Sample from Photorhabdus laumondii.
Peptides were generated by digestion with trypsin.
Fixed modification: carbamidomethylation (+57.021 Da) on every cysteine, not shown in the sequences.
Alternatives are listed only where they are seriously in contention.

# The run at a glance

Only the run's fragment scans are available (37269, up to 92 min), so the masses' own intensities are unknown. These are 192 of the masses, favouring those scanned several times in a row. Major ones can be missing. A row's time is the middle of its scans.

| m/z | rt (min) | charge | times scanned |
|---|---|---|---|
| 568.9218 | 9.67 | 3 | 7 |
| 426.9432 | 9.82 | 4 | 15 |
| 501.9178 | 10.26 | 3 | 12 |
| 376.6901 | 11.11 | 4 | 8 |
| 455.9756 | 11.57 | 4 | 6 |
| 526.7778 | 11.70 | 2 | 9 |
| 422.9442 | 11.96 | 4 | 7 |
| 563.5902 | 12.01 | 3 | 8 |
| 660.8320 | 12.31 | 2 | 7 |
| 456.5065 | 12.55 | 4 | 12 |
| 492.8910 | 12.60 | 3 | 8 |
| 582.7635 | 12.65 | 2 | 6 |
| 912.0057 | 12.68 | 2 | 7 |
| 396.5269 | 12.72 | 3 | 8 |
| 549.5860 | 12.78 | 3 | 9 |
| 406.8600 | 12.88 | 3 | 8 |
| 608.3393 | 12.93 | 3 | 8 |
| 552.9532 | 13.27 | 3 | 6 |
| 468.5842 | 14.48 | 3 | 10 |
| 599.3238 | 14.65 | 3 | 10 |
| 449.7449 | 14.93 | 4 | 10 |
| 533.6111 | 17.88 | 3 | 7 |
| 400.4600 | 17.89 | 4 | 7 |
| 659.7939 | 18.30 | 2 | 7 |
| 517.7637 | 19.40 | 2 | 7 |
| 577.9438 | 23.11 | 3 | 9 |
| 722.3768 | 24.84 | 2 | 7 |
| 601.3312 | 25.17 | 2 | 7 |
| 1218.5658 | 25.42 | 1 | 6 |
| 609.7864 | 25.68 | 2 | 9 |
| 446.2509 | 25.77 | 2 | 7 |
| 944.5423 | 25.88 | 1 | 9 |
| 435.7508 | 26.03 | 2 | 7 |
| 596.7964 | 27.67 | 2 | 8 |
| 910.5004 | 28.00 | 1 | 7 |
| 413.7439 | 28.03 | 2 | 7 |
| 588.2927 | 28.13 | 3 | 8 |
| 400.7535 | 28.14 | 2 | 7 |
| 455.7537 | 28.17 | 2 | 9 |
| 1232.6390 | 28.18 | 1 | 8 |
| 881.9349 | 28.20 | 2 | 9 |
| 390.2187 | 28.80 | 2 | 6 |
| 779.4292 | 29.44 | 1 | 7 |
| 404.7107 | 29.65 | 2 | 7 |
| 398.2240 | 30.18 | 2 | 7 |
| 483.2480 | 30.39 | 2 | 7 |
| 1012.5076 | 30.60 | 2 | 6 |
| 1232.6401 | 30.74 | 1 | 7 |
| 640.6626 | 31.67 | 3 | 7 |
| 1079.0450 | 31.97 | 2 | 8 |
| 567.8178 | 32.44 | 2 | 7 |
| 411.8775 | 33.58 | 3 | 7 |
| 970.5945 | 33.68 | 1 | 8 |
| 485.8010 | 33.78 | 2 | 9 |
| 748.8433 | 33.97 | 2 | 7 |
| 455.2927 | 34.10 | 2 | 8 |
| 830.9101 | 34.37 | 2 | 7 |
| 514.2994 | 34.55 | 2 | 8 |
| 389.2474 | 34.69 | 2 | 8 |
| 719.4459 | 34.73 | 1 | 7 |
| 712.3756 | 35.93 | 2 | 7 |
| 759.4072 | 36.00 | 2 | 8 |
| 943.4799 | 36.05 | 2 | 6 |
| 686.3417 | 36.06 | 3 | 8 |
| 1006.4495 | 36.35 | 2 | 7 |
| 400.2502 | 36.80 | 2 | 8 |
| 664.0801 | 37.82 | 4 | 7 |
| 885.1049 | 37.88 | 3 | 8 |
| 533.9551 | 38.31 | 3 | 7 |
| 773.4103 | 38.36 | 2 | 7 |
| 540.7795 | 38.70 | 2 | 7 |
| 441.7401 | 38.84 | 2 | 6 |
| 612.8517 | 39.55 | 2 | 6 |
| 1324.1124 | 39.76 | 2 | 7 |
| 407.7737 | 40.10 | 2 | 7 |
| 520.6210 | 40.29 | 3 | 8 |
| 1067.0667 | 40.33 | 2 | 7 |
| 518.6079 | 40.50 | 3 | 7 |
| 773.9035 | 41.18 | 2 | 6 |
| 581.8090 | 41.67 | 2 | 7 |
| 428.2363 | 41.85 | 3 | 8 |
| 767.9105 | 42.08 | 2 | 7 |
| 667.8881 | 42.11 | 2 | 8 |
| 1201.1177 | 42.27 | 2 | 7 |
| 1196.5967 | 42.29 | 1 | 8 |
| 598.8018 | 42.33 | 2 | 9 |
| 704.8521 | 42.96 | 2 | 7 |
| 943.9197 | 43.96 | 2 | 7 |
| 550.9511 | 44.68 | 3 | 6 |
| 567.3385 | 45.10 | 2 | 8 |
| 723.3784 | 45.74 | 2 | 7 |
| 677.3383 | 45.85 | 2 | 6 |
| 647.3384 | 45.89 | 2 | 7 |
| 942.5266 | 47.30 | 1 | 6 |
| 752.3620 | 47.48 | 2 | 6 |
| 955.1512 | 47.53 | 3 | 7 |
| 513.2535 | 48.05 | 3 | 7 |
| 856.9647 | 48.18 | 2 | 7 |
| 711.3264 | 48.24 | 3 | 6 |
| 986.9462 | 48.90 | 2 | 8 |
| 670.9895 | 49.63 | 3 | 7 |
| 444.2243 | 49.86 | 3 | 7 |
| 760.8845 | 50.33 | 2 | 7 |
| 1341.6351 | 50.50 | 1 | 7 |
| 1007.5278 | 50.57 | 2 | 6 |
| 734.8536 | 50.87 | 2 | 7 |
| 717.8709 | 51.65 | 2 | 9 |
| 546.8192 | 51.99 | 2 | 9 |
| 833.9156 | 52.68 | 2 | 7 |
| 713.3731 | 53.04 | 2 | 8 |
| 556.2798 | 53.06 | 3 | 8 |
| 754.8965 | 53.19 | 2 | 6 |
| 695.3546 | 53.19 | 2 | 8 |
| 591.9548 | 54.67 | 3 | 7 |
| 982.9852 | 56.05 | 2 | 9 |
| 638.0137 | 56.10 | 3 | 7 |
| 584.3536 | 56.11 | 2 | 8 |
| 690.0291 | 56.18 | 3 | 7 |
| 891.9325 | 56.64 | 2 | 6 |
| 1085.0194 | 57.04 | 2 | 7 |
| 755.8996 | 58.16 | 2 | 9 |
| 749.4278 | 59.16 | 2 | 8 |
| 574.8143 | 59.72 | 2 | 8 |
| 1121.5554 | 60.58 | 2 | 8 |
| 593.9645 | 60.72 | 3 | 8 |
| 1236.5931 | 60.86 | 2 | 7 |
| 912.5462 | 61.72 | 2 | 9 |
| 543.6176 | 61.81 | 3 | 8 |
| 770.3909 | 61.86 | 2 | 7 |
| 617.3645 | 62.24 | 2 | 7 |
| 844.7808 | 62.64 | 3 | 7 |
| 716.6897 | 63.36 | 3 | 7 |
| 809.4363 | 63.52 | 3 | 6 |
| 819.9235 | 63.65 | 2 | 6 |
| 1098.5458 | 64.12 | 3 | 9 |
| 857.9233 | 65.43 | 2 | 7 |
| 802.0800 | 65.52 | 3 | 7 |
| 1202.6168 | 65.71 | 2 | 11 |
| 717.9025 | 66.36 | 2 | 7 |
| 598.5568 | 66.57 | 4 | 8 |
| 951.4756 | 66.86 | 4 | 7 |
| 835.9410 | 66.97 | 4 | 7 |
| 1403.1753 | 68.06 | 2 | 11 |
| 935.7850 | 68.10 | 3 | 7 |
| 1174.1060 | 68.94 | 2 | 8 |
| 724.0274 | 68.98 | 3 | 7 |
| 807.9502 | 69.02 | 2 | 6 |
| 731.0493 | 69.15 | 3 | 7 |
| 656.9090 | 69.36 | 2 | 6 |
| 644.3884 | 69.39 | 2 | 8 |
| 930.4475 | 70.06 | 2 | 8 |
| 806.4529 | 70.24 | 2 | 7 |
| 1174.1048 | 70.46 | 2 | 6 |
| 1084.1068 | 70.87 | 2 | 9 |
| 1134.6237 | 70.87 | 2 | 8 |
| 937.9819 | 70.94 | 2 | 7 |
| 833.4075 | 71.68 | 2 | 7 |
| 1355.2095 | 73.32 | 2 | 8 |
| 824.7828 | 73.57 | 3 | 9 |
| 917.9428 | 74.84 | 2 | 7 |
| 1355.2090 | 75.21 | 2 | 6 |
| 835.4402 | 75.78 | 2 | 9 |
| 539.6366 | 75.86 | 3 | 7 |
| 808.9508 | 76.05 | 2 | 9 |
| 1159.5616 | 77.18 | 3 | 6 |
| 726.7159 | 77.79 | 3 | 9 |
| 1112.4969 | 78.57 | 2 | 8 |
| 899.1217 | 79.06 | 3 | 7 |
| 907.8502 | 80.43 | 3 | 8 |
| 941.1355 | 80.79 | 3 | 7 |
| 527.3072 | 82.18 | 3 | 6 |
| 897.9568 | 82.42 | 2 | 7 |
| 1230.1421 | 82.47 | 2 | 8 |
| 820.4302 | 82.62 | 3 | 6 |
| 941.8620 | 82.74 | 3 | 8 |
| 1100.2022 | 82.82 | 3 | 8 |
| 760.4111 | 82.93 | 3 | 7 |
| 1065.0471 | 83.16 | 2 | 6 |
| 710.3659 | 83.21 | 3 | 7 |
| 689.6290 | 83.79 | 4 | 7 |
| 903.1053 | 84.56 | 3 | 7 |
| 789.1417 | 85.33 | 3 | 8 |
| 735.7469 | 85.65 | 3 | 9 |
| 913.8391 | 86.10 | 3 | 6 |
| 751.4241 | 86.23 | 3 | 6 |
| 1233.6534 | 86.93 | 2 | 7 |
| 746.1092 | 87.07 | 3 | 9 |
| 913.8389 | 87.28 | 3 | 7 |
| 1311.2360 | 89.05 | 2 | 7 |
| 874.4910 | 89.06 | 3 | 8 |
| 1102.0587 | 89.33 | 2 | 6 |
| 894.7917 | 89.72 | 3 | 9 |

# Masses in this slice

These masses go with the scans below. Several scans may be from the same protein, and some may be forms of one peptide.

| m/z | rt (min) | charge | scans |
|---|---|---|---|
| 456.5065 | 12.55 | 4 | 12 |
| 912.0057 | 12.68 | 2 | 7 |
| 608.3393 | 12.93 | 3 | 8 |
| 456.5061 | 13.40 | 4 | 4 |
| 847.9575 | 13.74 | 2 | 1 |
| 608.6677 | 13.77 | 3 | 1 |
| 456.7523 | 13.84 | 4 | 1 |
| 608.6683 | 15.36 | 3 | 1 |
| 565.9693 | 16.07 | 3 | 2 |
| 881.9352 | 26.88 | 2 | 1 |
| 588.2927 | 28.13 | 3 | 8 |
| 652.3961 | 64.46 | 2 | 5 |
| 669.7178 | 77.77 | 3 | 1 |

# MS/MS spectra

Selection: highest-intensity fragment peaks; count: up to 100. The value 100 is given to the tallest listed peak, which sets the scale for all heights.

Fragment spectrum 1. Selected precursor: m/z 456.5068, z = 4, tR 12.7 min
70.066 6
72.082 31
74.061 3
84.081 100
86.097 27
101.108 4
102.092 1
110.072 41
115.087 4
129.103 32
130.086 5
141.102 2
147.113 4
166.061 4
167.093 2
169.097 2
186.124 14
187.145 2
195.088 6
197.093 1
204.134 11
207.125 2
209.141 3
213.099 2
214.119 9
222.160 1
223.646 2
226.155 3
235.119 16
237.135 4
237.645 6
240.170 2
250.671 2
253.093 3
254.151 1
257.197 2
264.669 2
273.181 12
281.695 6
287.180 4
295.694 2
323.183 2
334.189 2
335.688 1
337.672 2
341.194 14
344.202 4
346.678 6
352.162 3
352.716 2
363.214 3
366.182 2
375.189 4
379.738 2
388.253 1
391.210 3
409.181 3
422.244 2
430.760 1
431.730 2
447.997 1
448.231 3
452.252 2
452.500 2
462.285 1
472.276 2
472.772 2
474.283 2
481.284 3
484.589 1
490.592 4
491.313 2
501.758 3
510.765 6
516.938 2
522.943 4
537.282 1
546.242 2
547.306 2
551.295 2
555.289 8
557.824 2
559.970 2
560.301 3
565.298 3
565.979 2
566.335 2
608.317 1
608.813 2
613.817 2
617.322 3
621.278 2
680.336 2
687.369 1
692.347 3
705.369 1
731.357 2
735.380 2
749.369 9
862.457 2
Shortlist:
1) KKPHVNVGTIGHVDHGK: 0.99
Source protein: Elongation factor Tu 1 (tuf1, Q7N9B1)
Fragment annotation: {"147.113": "y1", "74.061": "y1^2", "204.134": "y2", "341.194": "y3", "555.289": "y5", "692.347": "y6", "346.678": "y6^2", "749.369": "y7", "375.189": "y7^2", "862.457": "y8", "431.730": "y8^2", "510.765": "y10^2", "560.301": "y11^2", "617.322": "y12^2", "735.380": "y14^2", "490.592": "y14^3", "522.943": "y15^3", "257.197": "b2", "129.103": "b2^2", "491.313": "b4", "295.694": "b5^2", "352.716": "b6^2", "430.760": "b8^2", "481.284": "b9^2", "566.335": "b11^2", "130.086": "y1-NH3", "186.124": "y2-H2O", "323.183": "y3-H2O", "537.282": "y5-H2O", "337.672": "y6-H2O^2", "731.357": "y7-H2O", "366.182": "y7-H2O^2", "501.758": "y10-H2O^2", "551.295": "y11-H2O^2", "608.317": "y12-H2O^2", "608.813": "y12-NH3^2", "240.170": "b2-NH3", "474.283": "b4-NH3", "237.645": "b4-NH3^2", "287.180": "b5-NH3^2", "344.202": "b6-NH3^2", "422.244": "b8-NH3^2", "472.276": "b9-H2O^2", "472.772": "b9-NH3^2", "557.824": "b11-NH3^2", "101.108": "a1", "452.252": "precursor-NH3^4", "167.093": "internal-GH-CO", "195.088": "internal-GH", "207.125": "internal-PH-CO", "209.141": "internal-HV-CO", "214.119": "internal-VN", "226.155": "internal-KP", "235.119": "internal-PH", "237.135": "internal-HV", "253.093": "internal-DH", "334.189": "internal-PHV", "352.162": "internal-HVD", "363.214": "internal-KPH", "409.181": "internal-GHVD", "448.231": "internal-PHVN", "462.285": "internal-KPHV", "547.306": "internal-PHVNV", "70.066": "Imm-P", "72.082": "Imm-V", "84.081": "Imm-K-NH3", "86.097": "Imm-L/I", "110.072": "Imm-H", "452.500": "precursor-NH3^4+i"}

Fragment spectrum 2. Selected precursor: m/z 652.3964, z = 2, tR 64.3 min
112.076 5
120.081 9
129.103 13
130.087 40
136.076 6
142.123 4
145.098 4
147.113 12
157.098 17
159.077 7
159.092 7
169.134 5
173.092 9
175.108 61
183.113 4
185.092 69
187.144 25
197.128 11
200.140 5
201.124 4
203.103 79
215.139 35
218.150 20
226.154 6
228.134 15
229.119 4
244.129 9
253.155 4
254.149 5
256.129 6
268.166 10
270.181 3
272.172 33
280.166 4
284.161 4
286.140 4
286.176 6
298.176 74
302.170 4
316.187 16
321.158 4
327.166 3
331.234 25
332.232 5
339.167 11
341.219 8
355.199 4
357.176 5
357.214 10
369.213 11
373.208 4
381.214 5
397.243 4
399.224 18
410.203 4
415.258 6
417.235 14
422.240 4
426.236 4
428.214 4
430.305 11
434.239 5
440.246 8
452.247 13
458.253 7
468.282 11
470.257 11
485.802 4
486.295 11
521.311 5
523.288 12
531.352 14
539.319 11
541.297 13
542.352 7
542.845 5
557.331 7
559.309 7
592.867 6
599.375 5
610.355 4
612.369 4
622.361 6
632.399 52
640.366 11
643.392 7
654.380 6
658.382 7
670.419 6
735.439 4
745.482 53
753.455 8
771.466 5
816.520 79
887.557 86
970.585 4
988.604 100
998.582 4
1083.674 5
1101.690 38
Shortlist:
1) TTLTAAITTVLAK: 0.99
Source protein: Elongation factor Tu 1 (tuf1, Q7N9B1) (or a close relative)
Fragment annotation: {"147.113": "y1", "218.150": "y2", "331.234": "y3", "430.305": "y4", "531.352": "y5", "632.399": "y6", "745.482": "y7", "816.520": "y8", "887.557": "y9", "988.604": "y10", "1101.690": "y11", "203.103": "b2", "316.187": "b3", "417.235": "b4", "559.309": "b6", "129.103": "y1-H2O", "130.087": "y1-NH3", "200.140": "y2-H2O", "201.124": "y2-NH3", "970.585": "y10-H2O", "485.802": "y10-H2O^2", "486.295": "y10-NH3^2", "1083.674": "y11-H2O", "592.867": "y12-H2O^2", "185.092": "b2-H2O", "298.176": "b3-H2O", "399.224": "b4-H2O", "470.257": "b5-H2O", "541.297": "b6-H2O", "654.380": "b7-H2O", "175.108": "a2", "643.392": "precursor-H2O^2", "145.098": "internal-TA-CO", "173.092": "internal-TA", "187.144": "internal-TL-CO", "197.128": "internal-TL-H2O", "215.139": "internal-TL", "244.129": "internal-TAA", "268.166": "internal-LTA-H2O", "284.161": "internal-TTV-H2O", "286.176": "internal-LTA", "302.170": "internal-TTV", "357.214": "internal-LTAA", "415.258": "internal-ITTV", "332.232": "y3+i"}

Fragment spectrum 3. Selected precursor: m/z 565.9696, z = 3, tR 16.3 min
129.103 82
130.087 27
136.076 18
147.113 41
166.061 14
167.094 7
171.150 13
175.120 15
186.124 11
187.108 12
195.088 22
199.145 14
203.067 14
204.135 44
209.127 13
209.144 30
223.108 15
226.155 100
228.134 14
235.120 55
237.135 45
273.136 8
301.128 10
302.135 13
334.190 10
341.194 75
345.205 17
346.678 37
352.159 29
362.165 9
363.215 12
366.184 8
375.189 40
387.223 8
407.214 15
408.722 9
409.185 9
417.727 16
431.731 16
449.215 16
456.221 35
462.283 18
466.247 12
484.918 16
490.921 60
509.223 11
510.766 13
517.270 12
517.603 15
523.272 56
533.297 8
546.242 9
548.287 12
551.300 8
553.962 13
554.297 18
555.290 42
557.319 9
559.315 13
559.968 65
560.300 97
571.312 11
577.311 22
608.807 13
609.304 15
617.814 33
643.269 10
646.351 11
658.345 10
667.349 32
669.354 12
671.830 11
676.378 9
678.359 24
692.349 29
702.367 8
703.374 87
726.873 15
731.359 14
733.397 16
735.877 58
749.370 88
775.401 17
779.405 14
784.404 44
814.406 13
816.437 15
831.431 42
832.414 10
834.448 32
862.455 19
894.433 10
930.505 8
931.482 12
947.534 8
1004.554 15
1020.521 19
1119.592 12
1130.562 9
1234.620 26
Compared with scan 1, the neutral mass is about 127.11 Da lighter. Shared peaks include that scan's y6, y6^2, y7, y7^2, y8, y8^2, y10^2 and y11^2. Shifted by that mass, divided by the ion's charge: scan 1's b9^2 to 417.727 (b8^2 here).
Shortlist:
1) KPHVN(deam)VGTIGHVDHGK: 0.99
Source protein: Elongation factor Tu 1 (tuf1, Q7N9B1) (or a close relative)
Fragment annotation: {"147.113": "y1", "204.135": "y2", "341.194": "y3", "456.221": "y4", "555.290": "y5", "692.349": "y6", "346.678": "y6^2", "749.370": "y7", "375.189": "y7^2", "862.455": "y8", "431.731": "y8^2", "1020.521": "y10", "510.766": "y10^2", "1119.592": "y11", "560.300": "y11^2", "1234.620": "y12", "617.814": "y12^2", "667.349": "y13^2", "735.877": "y14^2", "490.921": "y14^3", "784.404": "y15^2", "523.272": "y15^3", "226.155": "b2", "363.215": "b3", "462.283": "b4", "577.311": "b5", "676.378": "b6", "733.397": "b7", "834.448": "b8", "417.727": "b8^2", "947.534": "b9", "1004.554": "b10", "571.312": "b11^2", "678.359": "b13^2", "775.401": "b15^2", "129.103": "y1-H2O", "130.087": "y1-NH3", "186.124": "y2-H2O", "187.108": "y2-NH3", "731.359": "y7-H2O", "366.184": "y7-H2O^2", "551.300": "y11-H2O^2", "608.807": "y12-H2O^2", "609.304": "y12-NH3^2", "726.873": "y14-H2O^2", "209.127": "b2-NH3", "345.205": "b3-H2O", "816.437": "b8-H2O", "408.722": "b8-H2O^2", "930.505": "b9-NH3", "669.354": "b13-H2O^2", "559.968": "precursor-H2O^3", "167.094": "internal-GH-CO", "195.088": "internal-GH", "209.144": "internal-HV-CO", "235.120": "internal-PH", "237.135": "internal-HV", "334.190": "internal-PHV", "352.159": "internal-HVN(deam)", "409.185": "internal-GHVD", "449.215": "internal-PHVN(deam)", "548.287": "internal-PHVN(deam)V"}

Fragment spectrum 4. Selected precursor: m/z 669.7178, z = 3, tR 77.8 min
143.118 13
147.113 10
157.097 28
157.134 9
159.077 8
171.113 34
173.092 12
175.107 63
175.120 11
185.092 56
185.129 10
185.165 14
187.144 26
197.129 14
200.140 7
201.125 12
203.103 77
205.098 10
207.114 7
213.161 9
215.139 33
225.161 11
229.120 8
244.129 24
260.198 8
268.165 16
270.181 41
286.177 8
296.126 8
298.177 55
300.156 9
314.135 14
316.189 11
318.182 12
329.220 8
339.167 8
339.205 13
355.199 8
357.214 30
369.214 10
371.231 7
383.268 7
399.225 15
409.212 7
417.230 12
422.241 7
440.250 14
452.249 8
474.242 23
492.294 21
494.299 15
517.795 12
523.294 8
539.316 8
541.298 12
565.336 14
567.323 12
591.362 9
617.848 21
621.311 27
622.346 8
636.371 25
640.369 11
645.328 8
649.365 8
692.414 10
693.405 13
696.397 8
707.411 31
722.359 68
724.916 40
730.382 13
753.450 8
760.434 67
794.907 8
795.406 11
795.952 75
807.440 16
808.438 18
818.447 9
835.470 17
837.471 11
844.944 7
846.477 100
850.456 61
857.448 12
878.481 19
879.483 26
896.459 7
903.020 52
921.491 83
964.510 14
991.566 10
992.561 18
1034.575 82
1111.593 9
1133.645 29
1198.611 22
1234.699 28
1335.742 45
Relative to scan 2, the neutral mass is about 703.35 Da heavier. The peaks in common include scan 2's b2 and b3. Shifted by that mass: that scan's y1 to 850.456 (y8 here), y2 to 921.491 (y9 here), y3 to 1034.575 (y10 here), y4 to 1133.645 (y11 here), y5 to 1234.699 (y12 here).
Shortlist:
1) TTLTAAITTVLAKTFGGNAR: 0.90
Source protein: Elongation factor Tu 1 (tuf1, Q7N9B1)
Fragment annotation: {"175.120": "y1", "474.242": "y5", "621.311": "y6", "722.359": "y7", "850.456": "y8", "921.491": "y9", "1034.575": "y10", "517.795": "y10^2", "1133.645": "y11", "567.323": "y11^2", "1234.699": "y12", "617.848": "y12^2", "1335.742": "y13", "724.916": "y14^2", "760.434": "y15^2", "846.477": "y17^2", "903.020": "y18^2", "203.103": "b2", "316.189": "b3", "795.952": "b16^2", "837.471": "y17-H2O^2", "185.092": "b2-H2O", "298.177": "b3-H2O", "399.225": "b4-H2O", "541.298": "b6-H2O", "175.107": "a2", "157.134": "internal-AI-CO", "173.092": "internal-TA", "185.129": "internal-AI", "185.165": "internal-VL-CO", "187.144": "internal-TL-CO", "197.129": "internal-TL-H2O", "200.140": "internal-AK", "201.125": "internal-TV", "205.098": "internal-FG", "213.161": "internal-VL", "215.139": "internal-TL", "244.129": "internal-TAA", "268.165": "internal-LTA-H2O", "286.177": "internal-LTA", "357.214": "internal-LTAA"}
Probably mixed in: VAVLPDTISFEQAAASFLK, 3+, precursor 669.70. Ions: y1 147.113, b2 171.113, y2 260.198, b3 270.181, b4 383.268, y4 494.299, y5 565.336, y6 636.371, b7 696.397, y7 707.411, y8 835.470, y9 964.510, y10 1111.593, y11 1198.611

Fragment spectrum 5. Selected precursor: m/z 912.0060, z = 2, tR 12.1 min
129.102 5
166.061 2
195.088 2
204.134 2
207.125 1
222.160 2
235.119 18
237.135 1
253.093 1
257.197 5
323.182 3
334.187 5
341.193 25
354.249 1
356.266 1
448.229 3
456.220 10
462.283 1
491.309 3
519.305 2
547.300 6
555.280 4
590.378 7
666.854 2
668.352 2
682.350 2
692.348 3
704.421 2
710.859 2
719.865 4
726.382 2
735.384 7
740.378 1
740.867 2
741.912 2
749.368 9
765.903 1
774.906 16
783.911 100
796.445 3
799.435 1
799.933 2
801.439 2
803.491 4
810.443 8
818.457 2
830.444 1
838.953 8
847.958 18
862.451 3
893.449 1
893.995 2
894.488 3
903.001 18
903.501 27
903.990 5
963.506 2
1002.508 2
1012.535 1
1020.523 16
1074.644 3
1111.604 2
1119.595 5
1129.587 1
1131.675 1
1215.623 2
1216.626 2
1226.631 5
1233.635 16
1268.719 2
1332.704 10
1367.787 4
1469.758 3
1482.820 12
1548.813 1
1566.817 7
The same neutral mass as scan 1, in a different charge state. Shared peaks include scan 1's b2, b4, y2, y3, y6, y7, y8 and y14^2.
Shortlist:
1) KKPHVNVGTIGHVDHGK: 0.99
Source protein: Elongation factor Tu 1 (tuf1, Q7N9B1)
Fragment annotation: {"204.134": "y2", "341.193": "y3", "456.220": "y4", "692.348": "y6", "749.368": "y7", "862.451": "y8", "963.506": "y9", "1020.523": "y10", "1119.595": "y11", "1233.635": "y12", "1332.704": "y13", "666.854": "y13^2", "1469.758": "y14", "735.384": "y14^2", "1566.817": "y15", "783.911": "y15^2", "847.958": "y16^2", "257.197": "b2", "354.249": "b3", "491.309": "b4", "590.378": "b5", "704.421": "b6", "803.491": "b7", "1074.644": "b10", "1268.719": "b12", "1367.787": "b13", "1482.820": "b14", "741.912": "b14^2", "810.443": "b15^2", "838.953": "b16^2", "129.102": "y1-H2O", "323.182": "y3-H2O", "1002.508": "y10-H2O", "1215.623": "y12-H2O", "726.382": "y14-H2O^2", "1548.813": "y15-H2O", "774.906": "y15-H2O^2", "801.439": "b15-H2O^2", "830.444": "b16-NH3^2", "903.001": "precursor-H2O^2", "903.501": "precursor-NH3^2", "195.088": "internal-GH", "207.125": "internal-PH-CO", "235.119": "internal-PH", "237.135": "internal-HV", "253.093": "internal-DH", "334.187": "internal-PHV", "448.229": "internal-PHVN", "462.283": "internal-KPHV", "547.300": "internal-PHVNV", "903.990": "precursor-NH3^2+i", "1216.626": "y12-H2O+i"}

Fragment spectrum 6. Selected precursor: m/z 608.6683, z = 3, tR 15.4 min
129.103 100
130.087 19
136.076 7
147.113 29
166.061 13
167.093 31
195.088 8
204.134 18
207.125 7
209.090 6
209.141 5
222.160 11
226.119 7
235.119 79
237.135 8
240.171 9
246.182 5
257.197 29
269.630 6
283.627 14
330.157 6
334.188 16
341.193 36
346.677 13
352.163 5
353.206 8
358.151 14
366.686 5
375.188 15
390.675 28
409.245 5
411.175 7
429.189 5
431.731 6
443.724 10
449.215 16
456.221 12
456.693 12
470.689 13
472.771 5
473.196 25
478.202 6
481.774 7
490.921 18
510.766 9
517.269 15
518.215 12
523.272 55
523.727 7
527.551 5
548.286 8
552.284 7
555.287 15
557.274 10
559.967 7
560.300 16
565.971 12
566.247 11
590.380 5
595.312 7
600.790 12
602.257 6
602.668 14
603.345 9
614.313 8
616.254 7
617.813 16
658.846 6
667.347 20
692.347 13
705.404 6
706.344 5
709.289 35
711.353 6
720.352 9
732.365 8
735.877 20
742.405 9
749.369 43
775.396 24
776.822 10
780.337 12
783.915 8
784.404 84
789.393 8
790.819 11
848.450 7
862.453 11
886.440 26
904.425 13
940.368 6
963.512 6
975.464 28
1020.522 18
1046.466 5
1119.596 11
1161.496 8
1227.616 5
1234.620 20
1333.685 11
Compared with scan 1, the neutral mass is about 0.98 Da heavier. The peaks in common include scan 1's y6, y6^2, y7, y7^2, y8, y8^2, y10^2 and y11^2. Shifted by that mass, divided by the ion's charge: that scan's b6^2 to 353.206, b9^2 to 481.774, y12^2 to 617.813, y14^2 to 735.877, y14^3 to 490.921.
Shortlist:
1) KKPHVN(deam)VGTIGHVDHGK: 0.99
Source protein: Elongation factor Tu 1 (tuf1, Q7N9B1)
Fragment annotation: {"147.113": "y1", "204.134": "y2", "341.193": "y3", "456.221": "y4", "555.287": "y5", "692.347": "y6", "346.677": "y6^2", "749.369": "y7", "375.188": "y7^2", "862.453": "y8", "431.731": "y8^2", "1020.522": "y10", "510.766": "y10^2", "1119.596": "y11", "560.300": "y11^2", "1234.620": "y12", "617.813": "y12^2", "1333.685": "y13", "667.347": "y13^2", "735.877": "y14^2", "490.921": "y14^3", "784.404": "y15^2", "523.272": "y15^3", "848.450": "y16^2", "565.971": "y16^3", "257.197": "b2", "129.103": "b2^2", "590.380": "b5", "705.404": "b6", "353.206": "b6^2", "481.774": "b9^2", "742.405": "b14^2", "130.087": "y1-NH3", "775.396": "y15-H2O^2", "240.171": "b2-NH3", "472.771": "b9-H2O^2", "602.668": "precursor-H2O^3", "167.093": "internal-GH-CO", "195.088": "internal-GH", "207.125": "internal-PH-CO", "209.141": "internal-HV-CO", "235.119": "internal-PH", "237.135": "internal-HV", "334.188": "internal-PHV", "352.163": "internal-HVN(deam)", "449.215": "internal-PHVN(deam)", "548.286": "internal-PHVN(deam)V"}

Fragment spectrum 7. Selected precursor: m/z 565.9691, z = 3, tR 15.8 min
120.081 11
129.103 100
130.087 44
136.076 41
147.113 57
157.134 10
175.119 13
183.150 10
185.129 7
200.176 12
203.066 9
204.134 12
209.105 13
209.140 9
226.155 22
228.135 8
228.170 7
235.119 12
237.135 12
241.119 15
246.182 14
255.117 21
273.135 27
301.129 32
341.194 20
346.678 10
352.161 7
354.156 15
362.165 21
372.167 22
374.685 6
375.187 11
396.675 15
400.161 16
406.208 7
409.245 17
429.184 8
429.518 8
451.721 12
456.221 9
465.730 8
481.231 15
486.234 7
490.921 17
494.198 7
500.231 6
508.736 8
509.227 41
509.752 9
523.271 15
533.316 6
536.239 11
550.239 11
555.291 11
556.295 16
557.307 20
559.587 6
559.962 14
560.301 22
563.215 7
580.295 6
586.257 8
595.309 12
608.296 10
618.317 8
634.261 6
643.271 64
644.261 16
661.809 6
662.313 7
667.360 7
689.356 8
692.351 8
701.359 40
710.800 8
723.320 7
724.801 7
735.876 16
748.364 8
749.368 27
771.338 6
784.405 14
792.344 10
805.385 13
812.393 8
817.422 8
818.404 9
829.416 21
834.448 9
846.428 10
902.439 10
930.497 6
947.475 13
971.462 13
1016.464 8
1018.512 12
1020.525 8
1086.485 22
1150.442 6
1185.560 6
Same precursor as scan 3 and at about the same time. Recurring here: that scan's y7, y7^2, y10, y11^2, y14^2, y14^3, y15^2 and y15^3.
Shortlist:
1) KPHVN(deam)VGTIGHVDHGK: 0.98
Source protein: Elongation factor Tu 1 (tuf1, Q7N9B1) (or a close relative)
Fragment annotation: {"147.113": "y1", "204.134": "y2", "341.194": "y3", "456.221": "y4", "555.291": "y5", "692.351": "y6", "346.678": "y6^2", "749.368": "y7", "375.187": "y7^2", "1020.525": "y10", "560.301": "y11^2", "735.876": "y14^2", "490.921": "y14^3", "784.405": "y15^2", "523.271": "y15^3", "226.155": "b2", "834.448": "b8", "129.103": "y1-H2O", "130.087": "y1-NH3", "817.422": "b8-NH3", "930.497": "b9-NH3", "559.962": "precursor-H2O^3", "352.161": "internal-HVN(deam)"}

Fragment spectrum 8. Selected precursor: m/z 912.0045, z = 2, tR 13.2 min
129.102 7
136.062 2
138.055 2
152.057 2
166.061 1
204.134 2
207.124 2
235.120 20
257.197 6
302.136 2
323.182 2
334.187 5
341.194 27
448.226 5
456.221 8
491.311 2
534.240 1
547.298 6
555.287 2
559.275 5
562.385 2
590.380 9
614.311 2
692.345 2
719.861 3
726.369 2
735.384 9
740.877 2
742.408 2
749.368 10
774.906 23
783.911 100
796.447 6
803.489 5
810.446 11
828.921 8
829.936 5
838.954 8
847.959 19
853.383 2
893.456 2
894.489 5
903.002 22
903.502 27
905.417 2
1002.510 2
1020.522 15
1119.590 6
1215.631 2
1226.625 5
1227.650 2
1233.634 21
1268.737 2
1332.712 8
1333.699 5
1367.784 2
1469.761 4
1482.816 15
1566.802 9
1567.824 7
The same precursor as scan 5. Shared peaks include scan 5's y11, y12, y13, y14, y14^2, y15, y15^2 and y16^2.
Shortlist:
1) KKPHVNVGTIGHVDHGK: 0.99
Source protein: Elongation factor Tu 1 (tuf1, Q7N9B1)
Fragment annotation: {"204.134": "y2", "341.194": "y3", "456.221": "y4", "555.287": "y5", "692.345": "y6", "749.368": "y7", "1020.522": "y10", "1119.590": "y11", "1233.634": "y12", "1332.712": "y13", "1469.761": "y14", "735.384": "y14^2", "1566.802": "y15", "783.911": "y15^2", "847.959": "y16^2", "257.197": "b2", "491.311": "b4", "590.380": "b5", "803.489": "b7", "1367.784": "b13", "1482.816": "b14", "810.446": "b15^2", "838.954": "b16^2", "129.102": "y1-H2O", "323.182": "y3-H2O", "1002.510": "y10-H2O", "1215.631": "y12-H2O", "774.906": "y15-H2O^2", "562.385": "a5", "903.002": "precursor-H2O^2", "903.502": "precursor-NH3^2", "207.124": "internal-PH-CO", "235.120": "internal-PH", "334.187": "internal-PHV", "448.226": "internal-PHVN", "547.298": "internal-PHVNV", "1333.699": "y13+i", "1567.824": "y15+i"}

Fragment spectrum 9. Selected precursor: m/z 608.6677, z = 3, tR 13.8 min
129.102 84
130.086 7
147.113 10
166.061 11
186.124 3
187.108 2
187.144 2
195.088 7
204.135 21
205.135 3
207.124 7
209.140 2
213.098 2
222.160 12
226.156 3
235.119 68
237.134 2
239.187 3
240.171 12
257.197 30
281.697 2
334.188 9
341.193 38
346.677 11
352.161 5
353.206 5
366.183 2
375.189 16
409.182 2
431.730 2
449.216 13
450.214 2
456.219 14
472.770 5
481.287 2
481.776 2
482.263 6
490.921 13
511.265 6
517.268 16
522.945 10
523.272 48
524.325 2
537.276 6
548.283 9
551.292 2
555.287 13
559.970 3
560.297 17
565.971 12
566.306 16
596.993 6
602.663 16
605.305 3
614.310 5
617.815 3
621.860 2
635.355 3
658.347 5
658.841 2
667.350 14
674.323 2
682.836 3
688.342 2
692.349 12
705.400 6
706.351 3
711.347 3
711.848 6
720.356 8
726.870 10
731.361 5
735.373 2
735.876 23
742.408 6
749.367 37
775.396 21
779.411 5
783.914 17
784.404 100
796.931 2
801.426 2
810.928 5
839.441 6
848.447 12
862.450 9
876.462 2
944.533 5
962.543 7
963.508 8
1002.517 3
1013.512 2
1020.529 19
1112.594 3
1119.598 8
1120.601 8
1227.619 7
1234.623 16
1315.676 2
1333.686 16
The same precursor as scan 6, but 2 min earlier. Shared peaks include scan 6's y13, y13^2, y14^2, y14^3, y15^2, y15^3, y16^2 and y16^3.
Shortlist:
1) KKPHVN(deam)VGTIGHVDHGK: 0.99
Source protein: Elongation factor Tu 1 (tuf1, Q7N9B1)
Fragment annotation: {"147.113": "y1", "204.135": "y2", "341.193": "y3", "456.219": "y4", "555.287": "y5", "692.349": "y6", "346.677": "y6^2", "749.367": "y7", "375.189": "y7^2", "862.450": "y8", "431.730": "y8^2", "963.508": "y9", "1020.529": "y10", "1119.598": "y11", "560.297": "y11^2", "1234.623": "y12", "617.815": "y12^2", "1333.686": "y13", "667.350": "y13^2", "735.876": "y14^2", "490.921": "y14^3", "784.404": "y15^2", "523.272": "y15^3", "848.447": "y16^2", "565.971": "y16^3", "257.197": "b2", "129.102": "b2^2", "705.400": "b6", "353.206": "b6^2", "962.543": "b9", "481.776": "b9^2", "635.355": "b12^2", "742.408": "b14^2", "810.928": "b15^2", "839.441": "b16^2", "130.086": "y1-NH3", "186.124": "y2-H2O", "187.108": "y2-NH3", "537.276": "y5-H2O", "731.361": "y7-H2O", "366.183": "y7-H2O^2", "1002.517": "y10-H2O", "551.292": "y11-H2O^2", "1315.676": "y13-H2O", "658.347": "y13-H2O^2", "658.841": "y13-NH3^2", "726.870": "y14-H2O^2", "775.396": "y15-H2O^2", "239.187": "b2-H2O", "240.171": "b2-NH3", "944.533": "b9-H2O", "472.770": "b9-H2O^2", "602.663": "precursor-H2O^3", "195.088": "internal-GH", "207.124": "internal-PH-CO", "209.140": "internal-HV-CO", "226.156": "internal-KP", "235.119": "internal-PH", "237.134": "internal-HV", "334.188": "internal-PHV", "352.161": "internal-HVN(deam)", "409.182": "internal-GHVD", "449.216": "internal-PHVN(deam)", "548.283": "internal-PHVN(deam)V", "605.305": "internal-PHVN(deam)VG", "205.135": "y2+i", "450.214": "internal-PHVN(deam)+i", "566.306": "y16^3+i", "1120.601": "y11+i"}

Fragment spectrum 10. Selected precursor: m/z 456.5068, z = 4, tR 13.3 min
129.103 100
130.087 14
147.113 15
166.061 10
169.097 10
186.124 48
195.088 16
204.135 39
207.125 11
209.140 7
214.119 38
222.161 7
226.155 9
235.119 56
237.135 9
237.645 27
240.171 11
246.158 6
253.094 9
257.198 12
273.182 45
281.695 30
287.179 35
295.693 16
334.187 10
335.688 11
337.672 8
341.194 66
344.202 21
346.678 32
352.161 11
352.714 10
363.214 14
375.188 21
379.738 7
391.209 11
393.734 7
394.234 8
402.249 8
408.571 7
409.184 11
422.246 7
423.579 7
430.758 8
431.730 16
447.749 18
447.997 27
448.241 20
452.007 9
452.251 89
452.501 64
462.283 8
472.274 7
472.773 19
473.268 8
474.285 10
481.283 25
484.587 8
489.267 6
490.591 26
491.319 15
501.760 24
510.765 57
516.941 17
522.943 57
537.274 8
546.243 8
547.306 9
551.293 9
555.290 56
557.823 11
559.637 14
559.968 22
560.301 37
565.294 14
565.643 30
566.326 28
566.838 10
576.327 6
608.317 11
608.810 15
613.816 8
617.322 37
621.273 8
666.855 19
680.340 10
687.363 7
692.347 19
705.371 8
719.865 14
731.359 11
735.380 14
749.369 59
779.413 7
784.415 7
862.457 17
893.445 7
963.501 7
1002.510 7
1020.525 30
The same precursor as scan 1. Recurring here: scan 1's y8, y8^2, y10^2, y11^2, y12^2, y14^2, y14^3 and y15^3.
Shortlist:
1) KKPHVNVGTIGHVDHGK: 0.99
Source protein: Elongation factor Tu 1 (tuf1, Q7N9B1)
Fragment annotation: {"147.113": "y1", "204.135": "y2", "341.194": "y3", "555.290": "y5", "692.347": "y6", "346.678": "y6^2", "749.369": "y7", "375.188": "y7^2", "862.457": "y8", "431.730": "y8^2", "963.501": "y9", "1020.525": "y10", "510.765": "y10^2", "560.301": "y11^2", "617.322": "y12^2", "666.855": "y13^2", "735.380": "y14^2", "490.591": "y14^3", "522.943": "y15^3", "565.643": "y16^3", "257.198": "b2", "129.103": "b2^2", "246.158": "b4^2", "295.693": "b5^2", "352.714": "b6^2", "402.249": "b7^2", "430.758": "b8^2", "481.283": "b9^2", "423.579": "b12^3", "559.637": "b16^3", "130.087": "y1-NH3", "186.124": "y2-H2O", "537.274": "y5-H2O", "337.672": "y6-H2O^2", "731.359": "y7-H2O", "1002.510": "y10-H2O", "501.760": "y10-H2O^2", "551.293": "y11-H2O^2", "608.317": "y12-H2O^2", "608.810": "y12-NH3^2", "240.171": "b2-NH3", "474.285": "b4-NH3", "237.645": "b4-NH3^2", "287.179": "b5-NH3^2", "344.202": "b6-NH3^2", "393.734": "b7-NH3^2", "422.246": "b8-NH3^2", "472.274": "b9-H2O^2", "472.773": "b9-NH3^2", "557.823": "b11-NH3^2", "452.007": "precursor-H2O^4", "452.251": "precursor-NH3^4", "195.088": "internal-GH", "207.125": "internal-PH-CO", "209.140": "internal-HV-CO", "214.119": "internal-VN", "226.155": "internal-KP", "235.119": "internal-PH", "237.135": "internal-HV", "253.094": "internal-DH", "334.187": "internal-PHV", "352.161": "internal-HVD", "363.214": "internal-KPH", "409.184": "internal-GHVD", "462.283": "internal-KPHV", "547.306": "internal-PHVNV", "452.501": "precursor-NH3^4+i", "473.268": "b9-NH3^2+i", "559.968": "b16^3+i"}

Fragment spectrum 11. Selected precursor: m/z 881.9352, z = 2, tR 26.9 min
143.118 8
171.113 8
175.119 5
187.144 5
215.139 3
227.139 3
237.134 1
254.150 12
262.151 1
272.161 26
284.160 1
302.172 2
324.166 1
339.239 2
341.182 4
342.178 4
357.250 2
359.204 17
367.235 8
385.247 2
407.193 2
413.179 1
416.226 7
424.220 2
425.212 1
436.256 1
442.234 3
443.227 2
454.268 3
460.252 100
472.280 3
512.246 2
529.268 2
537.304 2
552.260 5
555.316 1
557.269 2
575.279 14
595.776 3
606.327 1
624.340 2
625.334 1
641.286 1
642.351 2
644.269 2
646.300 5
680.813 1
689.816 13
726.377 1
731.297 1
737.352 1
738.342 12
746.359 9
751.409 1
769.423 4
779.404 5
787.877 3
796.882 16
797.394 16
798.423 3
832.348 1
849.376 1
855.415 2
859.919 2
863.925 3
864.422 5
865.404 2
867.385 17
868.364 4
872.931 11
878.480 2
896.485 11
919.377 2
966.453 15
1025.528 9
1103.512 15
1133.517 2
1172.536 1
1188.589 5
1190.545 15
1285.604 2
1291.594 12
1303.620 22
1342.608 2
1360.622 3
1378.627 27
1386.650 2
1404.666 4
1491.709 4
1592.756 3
Shortlist:
1) GITISTSHVEYDTPSR: 0.99
Source protein: Elongation factor Tu 1 (tuf1, Q7N9B1) (or a close relative)
Fragment annotation: {"175.119": "y1", "262.151": "y2", "359.204": "y3", "460.252": "y4", "575.279": "y5", "738.342": "y6", "867.385": "y7", "966.453": "y8", "1103.512": "y9", "552.260": "y9^2", "1190.545": "y10", "595.776": "y10^2", "1291.594": "y11", "646.300": "y11^2", "1378.627": "y12", "689.816": "y12^2", "1491.709": "y13", "746.359": "y13^2", "1592.756": "y14", "796.882": "y14^2", "171.113": "b2", "272.161": "b3", "385.247": "b4", "472.280": "b5", "896.485": "b9", "1025.528": "b10", "1188.589": "b11", "1303.620": "b12", "1404.666": "b13", "342.178": "y3-NH3", "442.234": "y4-H2O", "443.227": "y4-NH3", "557.269": "y5-H2O", "849.376": "y7-H2O", "1172.536": "y10-H2O", "1360.622": "y12-H2O", "680.813": "y12-H2O^2", "737.352": "y13-H2O^2", "787.877": "y14-H2O^2", "254.150": "b3-H2O", "367.235": "b4-H2O", "454.268": "b5-H2O", "555.316": "b6-H2O", "642.351": "b7-H2O", "779.404": "b8-H2O", "878.480": "b9-H2O", "1285.604": "b12-H2O", "1386.650": "b13-H2O", "143.118": "a2", "357.250": "a4", "872.931": "precursor-H2O^2", "187.144": "internal-IT-CO", "215.139": "internal-IT", "237.134": "internal-HV", "284.160": "internal-TIS-H2O", "302.172": "internal-TIS", "324.166": "internal-SHV", "413.179": "internal-STSH", "425.212": "internal-TSHV", "797.394": "y14^2+i"}

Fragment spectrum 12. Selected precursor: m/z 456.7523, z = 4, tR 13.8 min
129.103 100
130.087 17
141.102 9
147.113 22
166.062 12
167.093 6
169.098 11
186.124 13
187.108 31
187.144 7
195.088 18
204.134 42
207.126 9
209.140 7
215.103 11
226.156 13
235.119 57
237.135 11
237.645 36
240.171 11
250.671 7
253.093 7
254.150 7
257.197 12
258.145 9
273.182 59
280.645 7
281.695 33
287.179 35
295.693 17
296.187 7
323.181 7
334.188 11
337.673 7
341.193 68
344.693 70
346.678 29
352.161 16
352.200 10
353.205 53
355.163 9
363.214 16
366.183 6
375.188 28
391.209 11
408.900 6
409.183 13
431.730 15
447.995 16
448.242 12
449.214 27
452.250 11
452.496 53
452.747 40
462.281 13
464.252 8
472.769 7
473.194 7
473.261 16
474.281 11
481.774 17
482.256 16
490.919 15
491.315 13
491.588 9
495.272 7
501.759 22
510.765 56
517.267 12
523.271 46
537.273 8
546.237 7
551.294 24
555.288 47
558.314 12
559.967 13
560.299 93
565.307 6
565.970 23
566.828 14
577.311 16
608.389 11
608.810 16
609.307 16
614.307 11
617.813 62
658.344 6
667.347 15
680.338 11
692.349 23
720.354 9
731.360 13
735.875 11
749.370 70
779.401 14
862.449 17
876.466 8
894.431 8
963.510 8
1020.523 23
Same neutral mass as scan 9, at another charge and at about the same time. Shared peaks include that scan's y10, y11^2, y12^2, y13^2, y14^2, y14^3, y15^3 and y16^3.
Shortlist:
1) KKPHVN(deam)VGTIGHVDHGK: 0.99
Source protein: Elongation factor Tu 1 (tuf1, Q7N9B1)
Fragment annotation: {"147.113": "y1", "204.134": "y2", "341.193": "y3", "555.288": "y5", "692.349": "y6", "346.678": "y6^2", "749.370": "y7", "375.188": "y7^2", "862.449": "y8", "431.730": "y8^2", "963.510": "y9", "482.256": "y9^2", "1020.523": "y10", "510.765": "y10^2", "560.299": "y11^2", "617.813": "y12^2", "667.347": "y13^2", "735.875": "y14^2", "490.919": "y14^3", "523.271": "y15^3", "565.970": "y16^3", "257.197": "b2", "129.103": "b2^2", "295.693": "b5^2", "353.205": "b6^2", "481.774": "b9^2", "566.828": "b11^2", "495.272": "b14^3", "559.967": "b16^3", "130.087": "y1-NH3", "186.124": "y2-H2O", "187.108": "y2-NH3", "323.181": "y3-H2O", "537.273": "y5-H2O", "337.673": "y6-H2O^2", "731.360": "y7-H2O", "366.183": "y7-H2O^2", "501.759": "y10-H2O^2", "551.294": "y11-H2O^2", "608.810": "y12-H2O^2", "658.344": "y13-H2O^2", "240.171": "b2-NH3", "474.281": "b4-NH3", "237.645": "b4-NH3^2", "287.179": "b5-NH3^2", "344.693": "b6-NH3^2", "472.769": "b9-H2O^2", "473.261": "b9-NH3^2", "558.314": "b11-NH3^2", "452.250": "precursor-H2O^4", "452.496": "precursor-NH3^4", "167.093": "internal-GH-CO", "195.088": "internal-GH", "207.126": "internal-PH-CO", "209.140": "internal-HV-CO", "215.103": "internal-VN(deam)", "226.156": "internal-KP", "235.119": "internal-PH", "237.135": "internal-HV", "253.093": "internal-DH", "258.145": "internal-VGT", "334.188": "internal-PHV", "352.161": "internal-HVN(deam)", "363.214": "internal-KPH", "409.183": "internal-GHVD", "449.214": "internal-PHVN(deam)", "462.281": "internal-KPHV", "452.747": "precursor-NH3^4+i", "609.307": "y12-H2O^2+i"}

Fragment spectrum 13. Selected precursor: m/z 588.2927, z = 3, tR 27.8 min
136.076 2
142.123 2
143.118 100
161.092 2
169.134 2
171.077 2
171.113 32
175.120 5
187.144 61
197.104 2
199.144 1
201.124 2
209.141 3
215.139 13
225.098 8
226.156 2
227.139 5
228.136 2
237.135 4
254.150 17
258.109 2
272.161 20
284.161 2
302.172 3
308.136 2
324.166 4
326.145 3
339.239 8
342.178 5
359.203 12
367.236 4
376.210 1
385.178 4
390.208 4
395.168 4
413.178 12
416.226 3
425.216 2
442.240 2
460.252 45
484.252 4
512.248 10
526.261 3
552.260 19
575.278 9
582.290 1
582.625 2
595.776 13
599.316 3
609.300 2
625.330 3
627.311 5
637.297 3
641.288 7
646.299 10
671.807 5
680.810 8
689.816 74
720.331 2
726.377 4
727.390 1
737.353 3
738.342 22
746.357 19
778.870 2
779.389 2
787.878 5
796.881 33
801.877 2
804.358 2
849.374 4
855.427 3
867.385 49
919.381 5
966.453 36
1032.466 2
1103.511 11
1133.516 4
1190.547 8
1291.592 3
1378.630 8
Same neutral mass as scan 11, in a different charge state. Shared peaks include scan 11's y10, y10^2, y11, y11^2, y12, y12^2, y13^2 and y14^2.
Shortlist:
1) GITISTSHVEYDTPSR: 0.99
Source protein: Elongation factor Tu 1 (tuf1, Q7N9B1) (or a close relative)
Fragment annotation: {"175.120": "y1", "359.203": "y3", "460.252": "y4", "575.278": "y5", "738.342": "y6", "867.385": "y7", "966.453": "y8", "1103.511": "y9", "552.260": "y9^2", "1190.547": "y10", "595.776": "y10^2", "1291.592": "y11", "646.299": "y11^2", "1378.630": "y12", "689.816": "y12^2", "746.357": "y13^2", "796.881": "y14^2", "171.113": "b2", "272.161": "b3", "342.178": "y3-NH3", "442.240": "y4-H2O", "720.331": "y6-H2O", "849.374": "y7-H2O", "637.297": "y11-H2O^2", "680.810": "y12-H2O^2", "737.353": "y13-H2O^2", "787.878": "y14-H2O^2", "254.150": "b3-H2O", "367.236": "b4-H2O", "390.208": "b8-H2O^2", "143.118": "a2", "582.290": "precursor-H2O^3", "187.144": "internal-IT-CO", "197.104": "internal-SH-CO", "201.124": "internal-IS", "209.141": "internal-HV-CO", "215.139": "internal-IT", "225.098": "internal-SH", "237.135": "internal-HV", "284.161": "internal-TIS-H2O", "302.172": "internal-TIS", "308.136": "internal-TSH-H2O", "324.166": "internal-SHV", "326.145": "internal-TSH", "413.178": "internal-STSH", "425.216": "internal-TSHV", "136.076": "Imm-Y", "582.625": "precursor-H2O^3+i"}

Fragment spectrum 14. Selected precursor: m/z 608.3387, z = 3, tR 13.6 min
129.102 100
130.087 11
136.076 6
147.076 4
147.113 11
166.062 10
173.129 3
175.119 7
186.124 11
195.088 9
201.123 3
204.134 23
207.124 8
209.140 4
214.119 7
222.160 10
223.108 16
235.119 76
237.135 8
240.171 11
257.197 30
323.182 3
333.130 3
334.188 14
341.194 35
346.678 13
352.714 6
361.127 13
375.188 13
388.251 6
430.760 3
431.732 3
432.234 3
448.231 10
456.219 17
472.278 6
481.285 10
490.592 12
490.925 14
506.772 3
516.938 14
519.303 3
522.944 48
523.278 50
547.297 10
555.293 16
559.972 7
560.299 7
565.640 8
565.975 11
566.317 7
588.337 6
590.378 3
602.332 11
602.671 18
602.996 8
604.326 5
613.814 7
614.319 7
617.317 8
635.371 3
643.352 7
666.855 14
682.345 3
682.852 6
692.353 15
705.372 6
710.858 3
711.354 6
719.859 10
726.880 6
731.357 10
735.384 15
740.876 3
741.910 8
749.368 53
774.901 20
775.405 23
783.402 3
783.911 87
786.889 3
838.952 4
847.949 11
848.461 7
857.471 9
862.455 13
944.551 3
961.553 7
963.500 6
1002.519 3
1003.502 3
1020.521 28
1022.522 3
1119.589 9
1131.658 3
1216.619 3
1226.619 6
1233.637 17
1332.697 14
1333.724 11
The same neutral mass as scan 8, in a different charge state and at about the same time. The peaks in common include scan 8's y7, y10, y11, y12, y13, y14^2, y15^2 and y16^2.
Shortlist:
1) KKPHVNVGTIGHVDHGK: 0.99
Source protein: Elongation factor Tu 1 (tuf1, Q7N9B1)
Fragment annotation: {"147.113": "y1", "204.134": "y2", "341.194": "y3", "456.219": "y4", "555.293": "y5", "692.353": "y6", "346.678": "y6^2", "749.368": "y7", "375.188": "y7^2", "862.455": "y8", "431.732": "y8^2", "963.500": "y9", "1020.521": "y10", "1119.589": "y11", "560.299": "y11^2", "1233.637": "y12", "617.317": "y12^2", "1332.697": "y13", "666.855": "y13^2", "735.384": "y14^2", "490.592": "y14^3", "783.911": "y15^2", "522.944": "y15^3", "847.949": "y16^2", "565.640": "y16^3", "257.197": "b2", "129.102": "b2^2", "590.378": "b5", "352.714": "b6^2", "430.760": "b8^2", "961.553": "b9", "481.285": "b9^2", "1131.658": "b11", "741.910": "b14^2", "838.952": "b16^2", "130.087": "y1-NH3", "186.124": "y2-H2O", "323.182": "y3-H2O", "731.357": "y7-H2O", "1002.519": "y10-H2O", "1003.502": "y10-NH3", "1216.619": "y12-NH3", "726.880": "y14-NH3^2", "774.901": "y15-H2O^2", "775.405": "y15-NH3^2", "240.171": "b2-NH3", "472.278": "b9-H2O^2", "602.332": "precursor-H2O^3", "602.671": "precursor-NH3^3", "195.088": "internal-GH", "207.124": "internal-PH-CO", "209.140": "internal-HV-CO", "214.119": "internal-VN", "235.119": "internal-PH", "237.135": "internal-HV", "334.188": "internal-PHV", "448.231": "internal-PHVN", "547.297": "internal-PHVNV", "604.326": "internal-PHVNVG", "432.234": "y8^2+i", "490.925": "y14^3+i", "523.278": "y15^3+i", "565.975": "y16^3+i", "566.317": "y16^3+2i", "602.996": "precursor-NH3^3+i", "848.461": "y16^2+i"}

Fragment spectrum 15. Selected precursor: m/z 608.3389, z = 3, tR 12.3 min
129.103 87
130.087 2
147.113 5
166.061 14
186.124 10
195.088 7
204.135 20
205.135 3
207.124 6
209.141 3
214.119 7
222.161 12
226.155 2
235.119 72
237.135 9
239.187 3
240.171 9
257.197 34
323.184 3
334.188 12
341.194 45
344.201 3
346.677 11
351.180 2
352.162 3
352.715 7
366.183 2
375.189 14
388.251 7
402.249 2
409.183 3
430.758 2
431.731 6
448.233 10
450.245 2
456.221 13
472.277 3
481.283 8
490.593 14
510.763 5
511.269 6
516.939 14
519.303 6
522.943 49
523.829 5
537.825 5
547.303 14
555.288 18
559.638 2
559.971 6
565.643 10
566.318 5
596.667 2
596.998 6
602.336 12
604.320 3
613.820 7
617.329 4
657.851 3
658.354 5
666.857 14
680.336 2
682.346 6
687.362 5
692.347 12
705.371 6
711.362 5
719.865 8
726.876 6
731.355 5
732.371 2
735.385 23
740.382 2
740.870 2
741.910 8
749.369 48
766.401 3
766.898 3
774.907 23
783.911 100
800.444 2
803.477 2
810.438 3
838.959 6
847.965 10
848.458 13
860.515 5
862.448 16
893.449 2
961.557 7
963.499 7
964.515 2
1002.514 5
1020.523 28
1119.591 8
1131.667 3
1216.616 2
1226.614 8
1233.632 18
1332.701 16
The same neutral mass as scan 8, at another charge. Recurring here: scan 8's y7, y10, y11, y12, y13, y14^2, y15^2 and y16^2.
Shortlist:
1) KKPHVNVGTIGHVDHGK: 0.99
Source protein: Elongation factor Tu 1 (tuf1, Q7N9B1)
Fragment annotation: {"147.113": "y1", "204.135": "y2", "341.194": "y3", "456.221": "y4", "555.288": "y5", "692.347": "y6", "346.677": "y6^2", "749.369": "y7", "375.189": "y7^2", "862.448": "y8", "431.731": "y8^2", "963.499": "y9", "1020.523": "y10", "510.763": "y10^2", "1119.591": "y11", "1233.632": "y12", "617.329": "y12^2", "1332.701": "y13", "666.857": "y13^2", "735.385": "y14^2", "490.593": "y14^3", "783.911": "y15^2", "522.943": "y15^3", "847.965": "y16^2", "565.643": "y16^3", "257.197": "b2", "129.103": "b2^2", "352.715": "b6^2", "402.249": "b7^2", "860.515": "b8", "430.758": "b8^2", "961.557": "b9", "481.283": "b9^2", "537.825": "b10^2", "1131.667": "b11", "741.910": "b14^2", "810.438": "b15^2", "838.959": "b16^2", "130.087": "y1-NH3", "186.124": "y2-H2O", "323.184": "y3-H2O", "731.355": "y7-H2O", "366.183": "y7-H2O^2", "1002.514": "y10-H2O", "1216.616": "y12-NH3", "657.851": "y13-H2O^2", "726.876": "y14-NH3^2", "774.907": "y15-H2O^2", "239.187": "b2-H2O", "240.171": "b2-NH3", "344.201": "b6-NH3^2", "472.277": "b9-H2O^2", "602.336": "precursor-H2O^3", "195.088": "internal-GH", "207.124": "internal-PH-CO", "209.141": "internal-HV-CO", "214.119": "internal-VN", "226.155": "internal-KP", "235.119": "internal-PH", "237.135": "internal-HV", "334.188": "internal-PHV", "351.180": "internal-HVN", "352.162": "internal-HVD", "409.183": "internal-GHVD", "448.233": "internal-PHVN", "450.245": "internal-HVNV", "547.303": "internal-PHVNV", "604.320": "internal-PHVNVG", "205.135": "y2+i", "511.269": "y10^2+i", "732.371": "y7-H2O+i", "848.458": "y16^2+i", "964.515": "y9+i"}

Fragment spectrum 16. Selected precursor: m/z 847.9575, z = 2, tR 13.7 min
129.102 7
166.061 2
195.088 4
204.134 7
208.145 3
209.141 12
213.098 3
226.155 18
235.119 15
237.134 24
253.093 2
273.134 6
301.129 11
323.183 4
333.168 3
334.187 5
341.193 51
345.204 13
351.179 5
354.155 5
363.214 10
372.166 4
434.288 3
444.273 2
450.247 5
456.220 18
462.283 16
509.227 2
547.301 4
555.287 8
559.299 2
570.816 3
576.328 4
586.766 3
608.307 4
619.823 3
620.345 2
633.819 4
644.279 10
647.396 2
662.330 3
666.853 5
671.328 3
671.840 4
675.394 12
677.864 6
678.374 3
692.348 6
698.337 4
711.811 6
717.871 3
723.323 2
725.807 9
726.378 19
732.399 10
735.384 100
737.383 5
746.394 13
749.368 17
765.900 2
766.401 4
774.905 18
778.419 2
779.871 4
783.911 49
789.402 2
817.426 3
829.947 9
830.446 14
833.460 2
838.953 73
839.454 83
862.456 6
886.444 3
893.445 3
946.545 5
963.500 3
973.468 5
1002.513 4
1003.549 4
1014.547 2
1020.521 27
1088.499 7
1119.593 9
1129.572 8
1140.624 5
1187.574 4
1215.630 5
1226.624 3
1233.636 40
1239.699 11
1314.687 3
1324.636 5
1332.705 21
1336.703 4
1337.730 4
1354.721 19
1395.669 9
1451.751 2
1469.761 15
Compared with scan 7, the neutral mass is about 0.99 Da lighter. Shared peaks include scan 7's b2, y2, y3, y4, y5, y6, y7 and y10. Shifted by that mass, divided by the ion's charge: that scan's b8 to 833.460, y14^2 to 735.384, y15^2 to 783.911.
Shortlist:
1) KPHVNVGTIGHVDHGK: 0.99
Source protein: Elongation factor Tu 1 (tuf1, Q7N9B1) (or a close relative)
Fragment annotation: {"204.134": "y2", "341.193": "y3", "456.220": "y4", "555.287": "y5", "692.348": "y6", "749.368": "y7", "862.456": "y8", "963.500": "y9", "1020.521": "y10", "1119.593": "y11", "1233.636": "y12", "1332.705": "y13", "666.853": "y13^2", "1469.761": "y14", "735.384": "y14^2", "783.911": "y15^2", "226.155": "b2", "363.214": "b3", "462.283": "b4", "576.328": "b5", "675.394": "b6", "833.460": "b8", "946.545": "b9", "1140.624": "b11", "570.816": "b11^2", "1239.699": "b12", "620.345": "b12^2", "1354.721": "b13", "677.864": "b13^2", "746.394": "b14^2", "774.905": "b15^2", "129.102": "y1-H2O", "323.183": "y3-H2O", "1002.513": "y10-H2O", "1215.630": "y12-H2O", "1314.687": "y13-H2O", "1451.751": "y14-H2O", "726.378": "y14-H2O^2", "208.145": "b2-H2O", "345.204": "b3-H2O", "444.273": "b4-H2O", "559.299": "b5-NH3", "1336.703": "b13-H2O", "737.383": "b14-H2O^2", "765.900": "b15-H2O^2", "434.288": "a4", "647.396": "a6", "838.953": "precursor-H2O^2", "195.088": "internal-GH", "209.141": "internal-HV-CO", "235.119": "internal-PH", "237.134": "internal-HV", "253.093": "internal-DH", "334.187": "internal-PHV", "351.179": "internal-HVN", "450.247": "internal-HVNV", "547.301": "internal-PHVNV", "678.374": "b13^2+i", "766.401": "b15-H2O^2+i", "839.454": "precursor-H2O^2+i"}

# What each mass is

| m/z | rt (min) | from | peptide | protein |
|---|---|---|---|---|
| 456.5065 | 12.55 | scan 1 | KKPHVNVGTIGHVDHGK | tuf1 |
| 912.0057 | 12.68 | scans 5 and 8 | KKPHVNVGTIGHVDHGK | tuf1 |
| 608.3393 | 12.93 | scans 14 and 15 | KKPHVNVGTIGHVDHGK | tuf1 |
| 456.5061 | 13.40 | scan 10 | KKPHVNVGTIGHVDHGK | tuf1 |
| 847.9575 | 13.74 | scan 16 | KPHVNVGTIGHVDHGK | tuf1 (or a close relative) |
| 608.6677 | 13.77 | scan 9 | KKPHVN(deam)VGTIGHVDHGK | tuf1 |
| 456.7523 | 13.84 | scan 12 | KKPHVN(deam)VGTIGHVDHGK | tuf1 |
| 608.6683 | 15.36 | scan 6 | KKPHVN(deam)VGTIGHVDHGK | tuf1 |
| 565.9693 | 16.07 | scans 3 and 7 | KPHVN(deam)VGTIGHVDHGK | tuf1 (or a close relative) |
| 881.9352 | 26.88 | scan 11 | GITISTSHVEYDTPSR | tuf1 (or a close relative) |
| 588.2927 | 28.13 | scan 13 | GITISTSHVEYDTPSR | tuf1 (or a close relative) |
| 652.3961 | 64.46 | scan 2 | TTLTAAITTVLAK | tuf1 (or a close relative) |
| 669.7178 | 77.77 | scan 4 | TTLTAAITTVLAKTFGGNAR | tuf1 |

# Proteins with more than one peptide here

- Scans 1, 2, 3, 4, 5, 6, 7, 8, 9, 10, 11, 12, 13, 14, 15 and 16: 5 peptides of Elongation factor Tu 1 (tuf1, Q7N9B1). These scans cover residues 9-45 and 60-75 of its 394 residues. 3 of the peptides could also come from a close relative.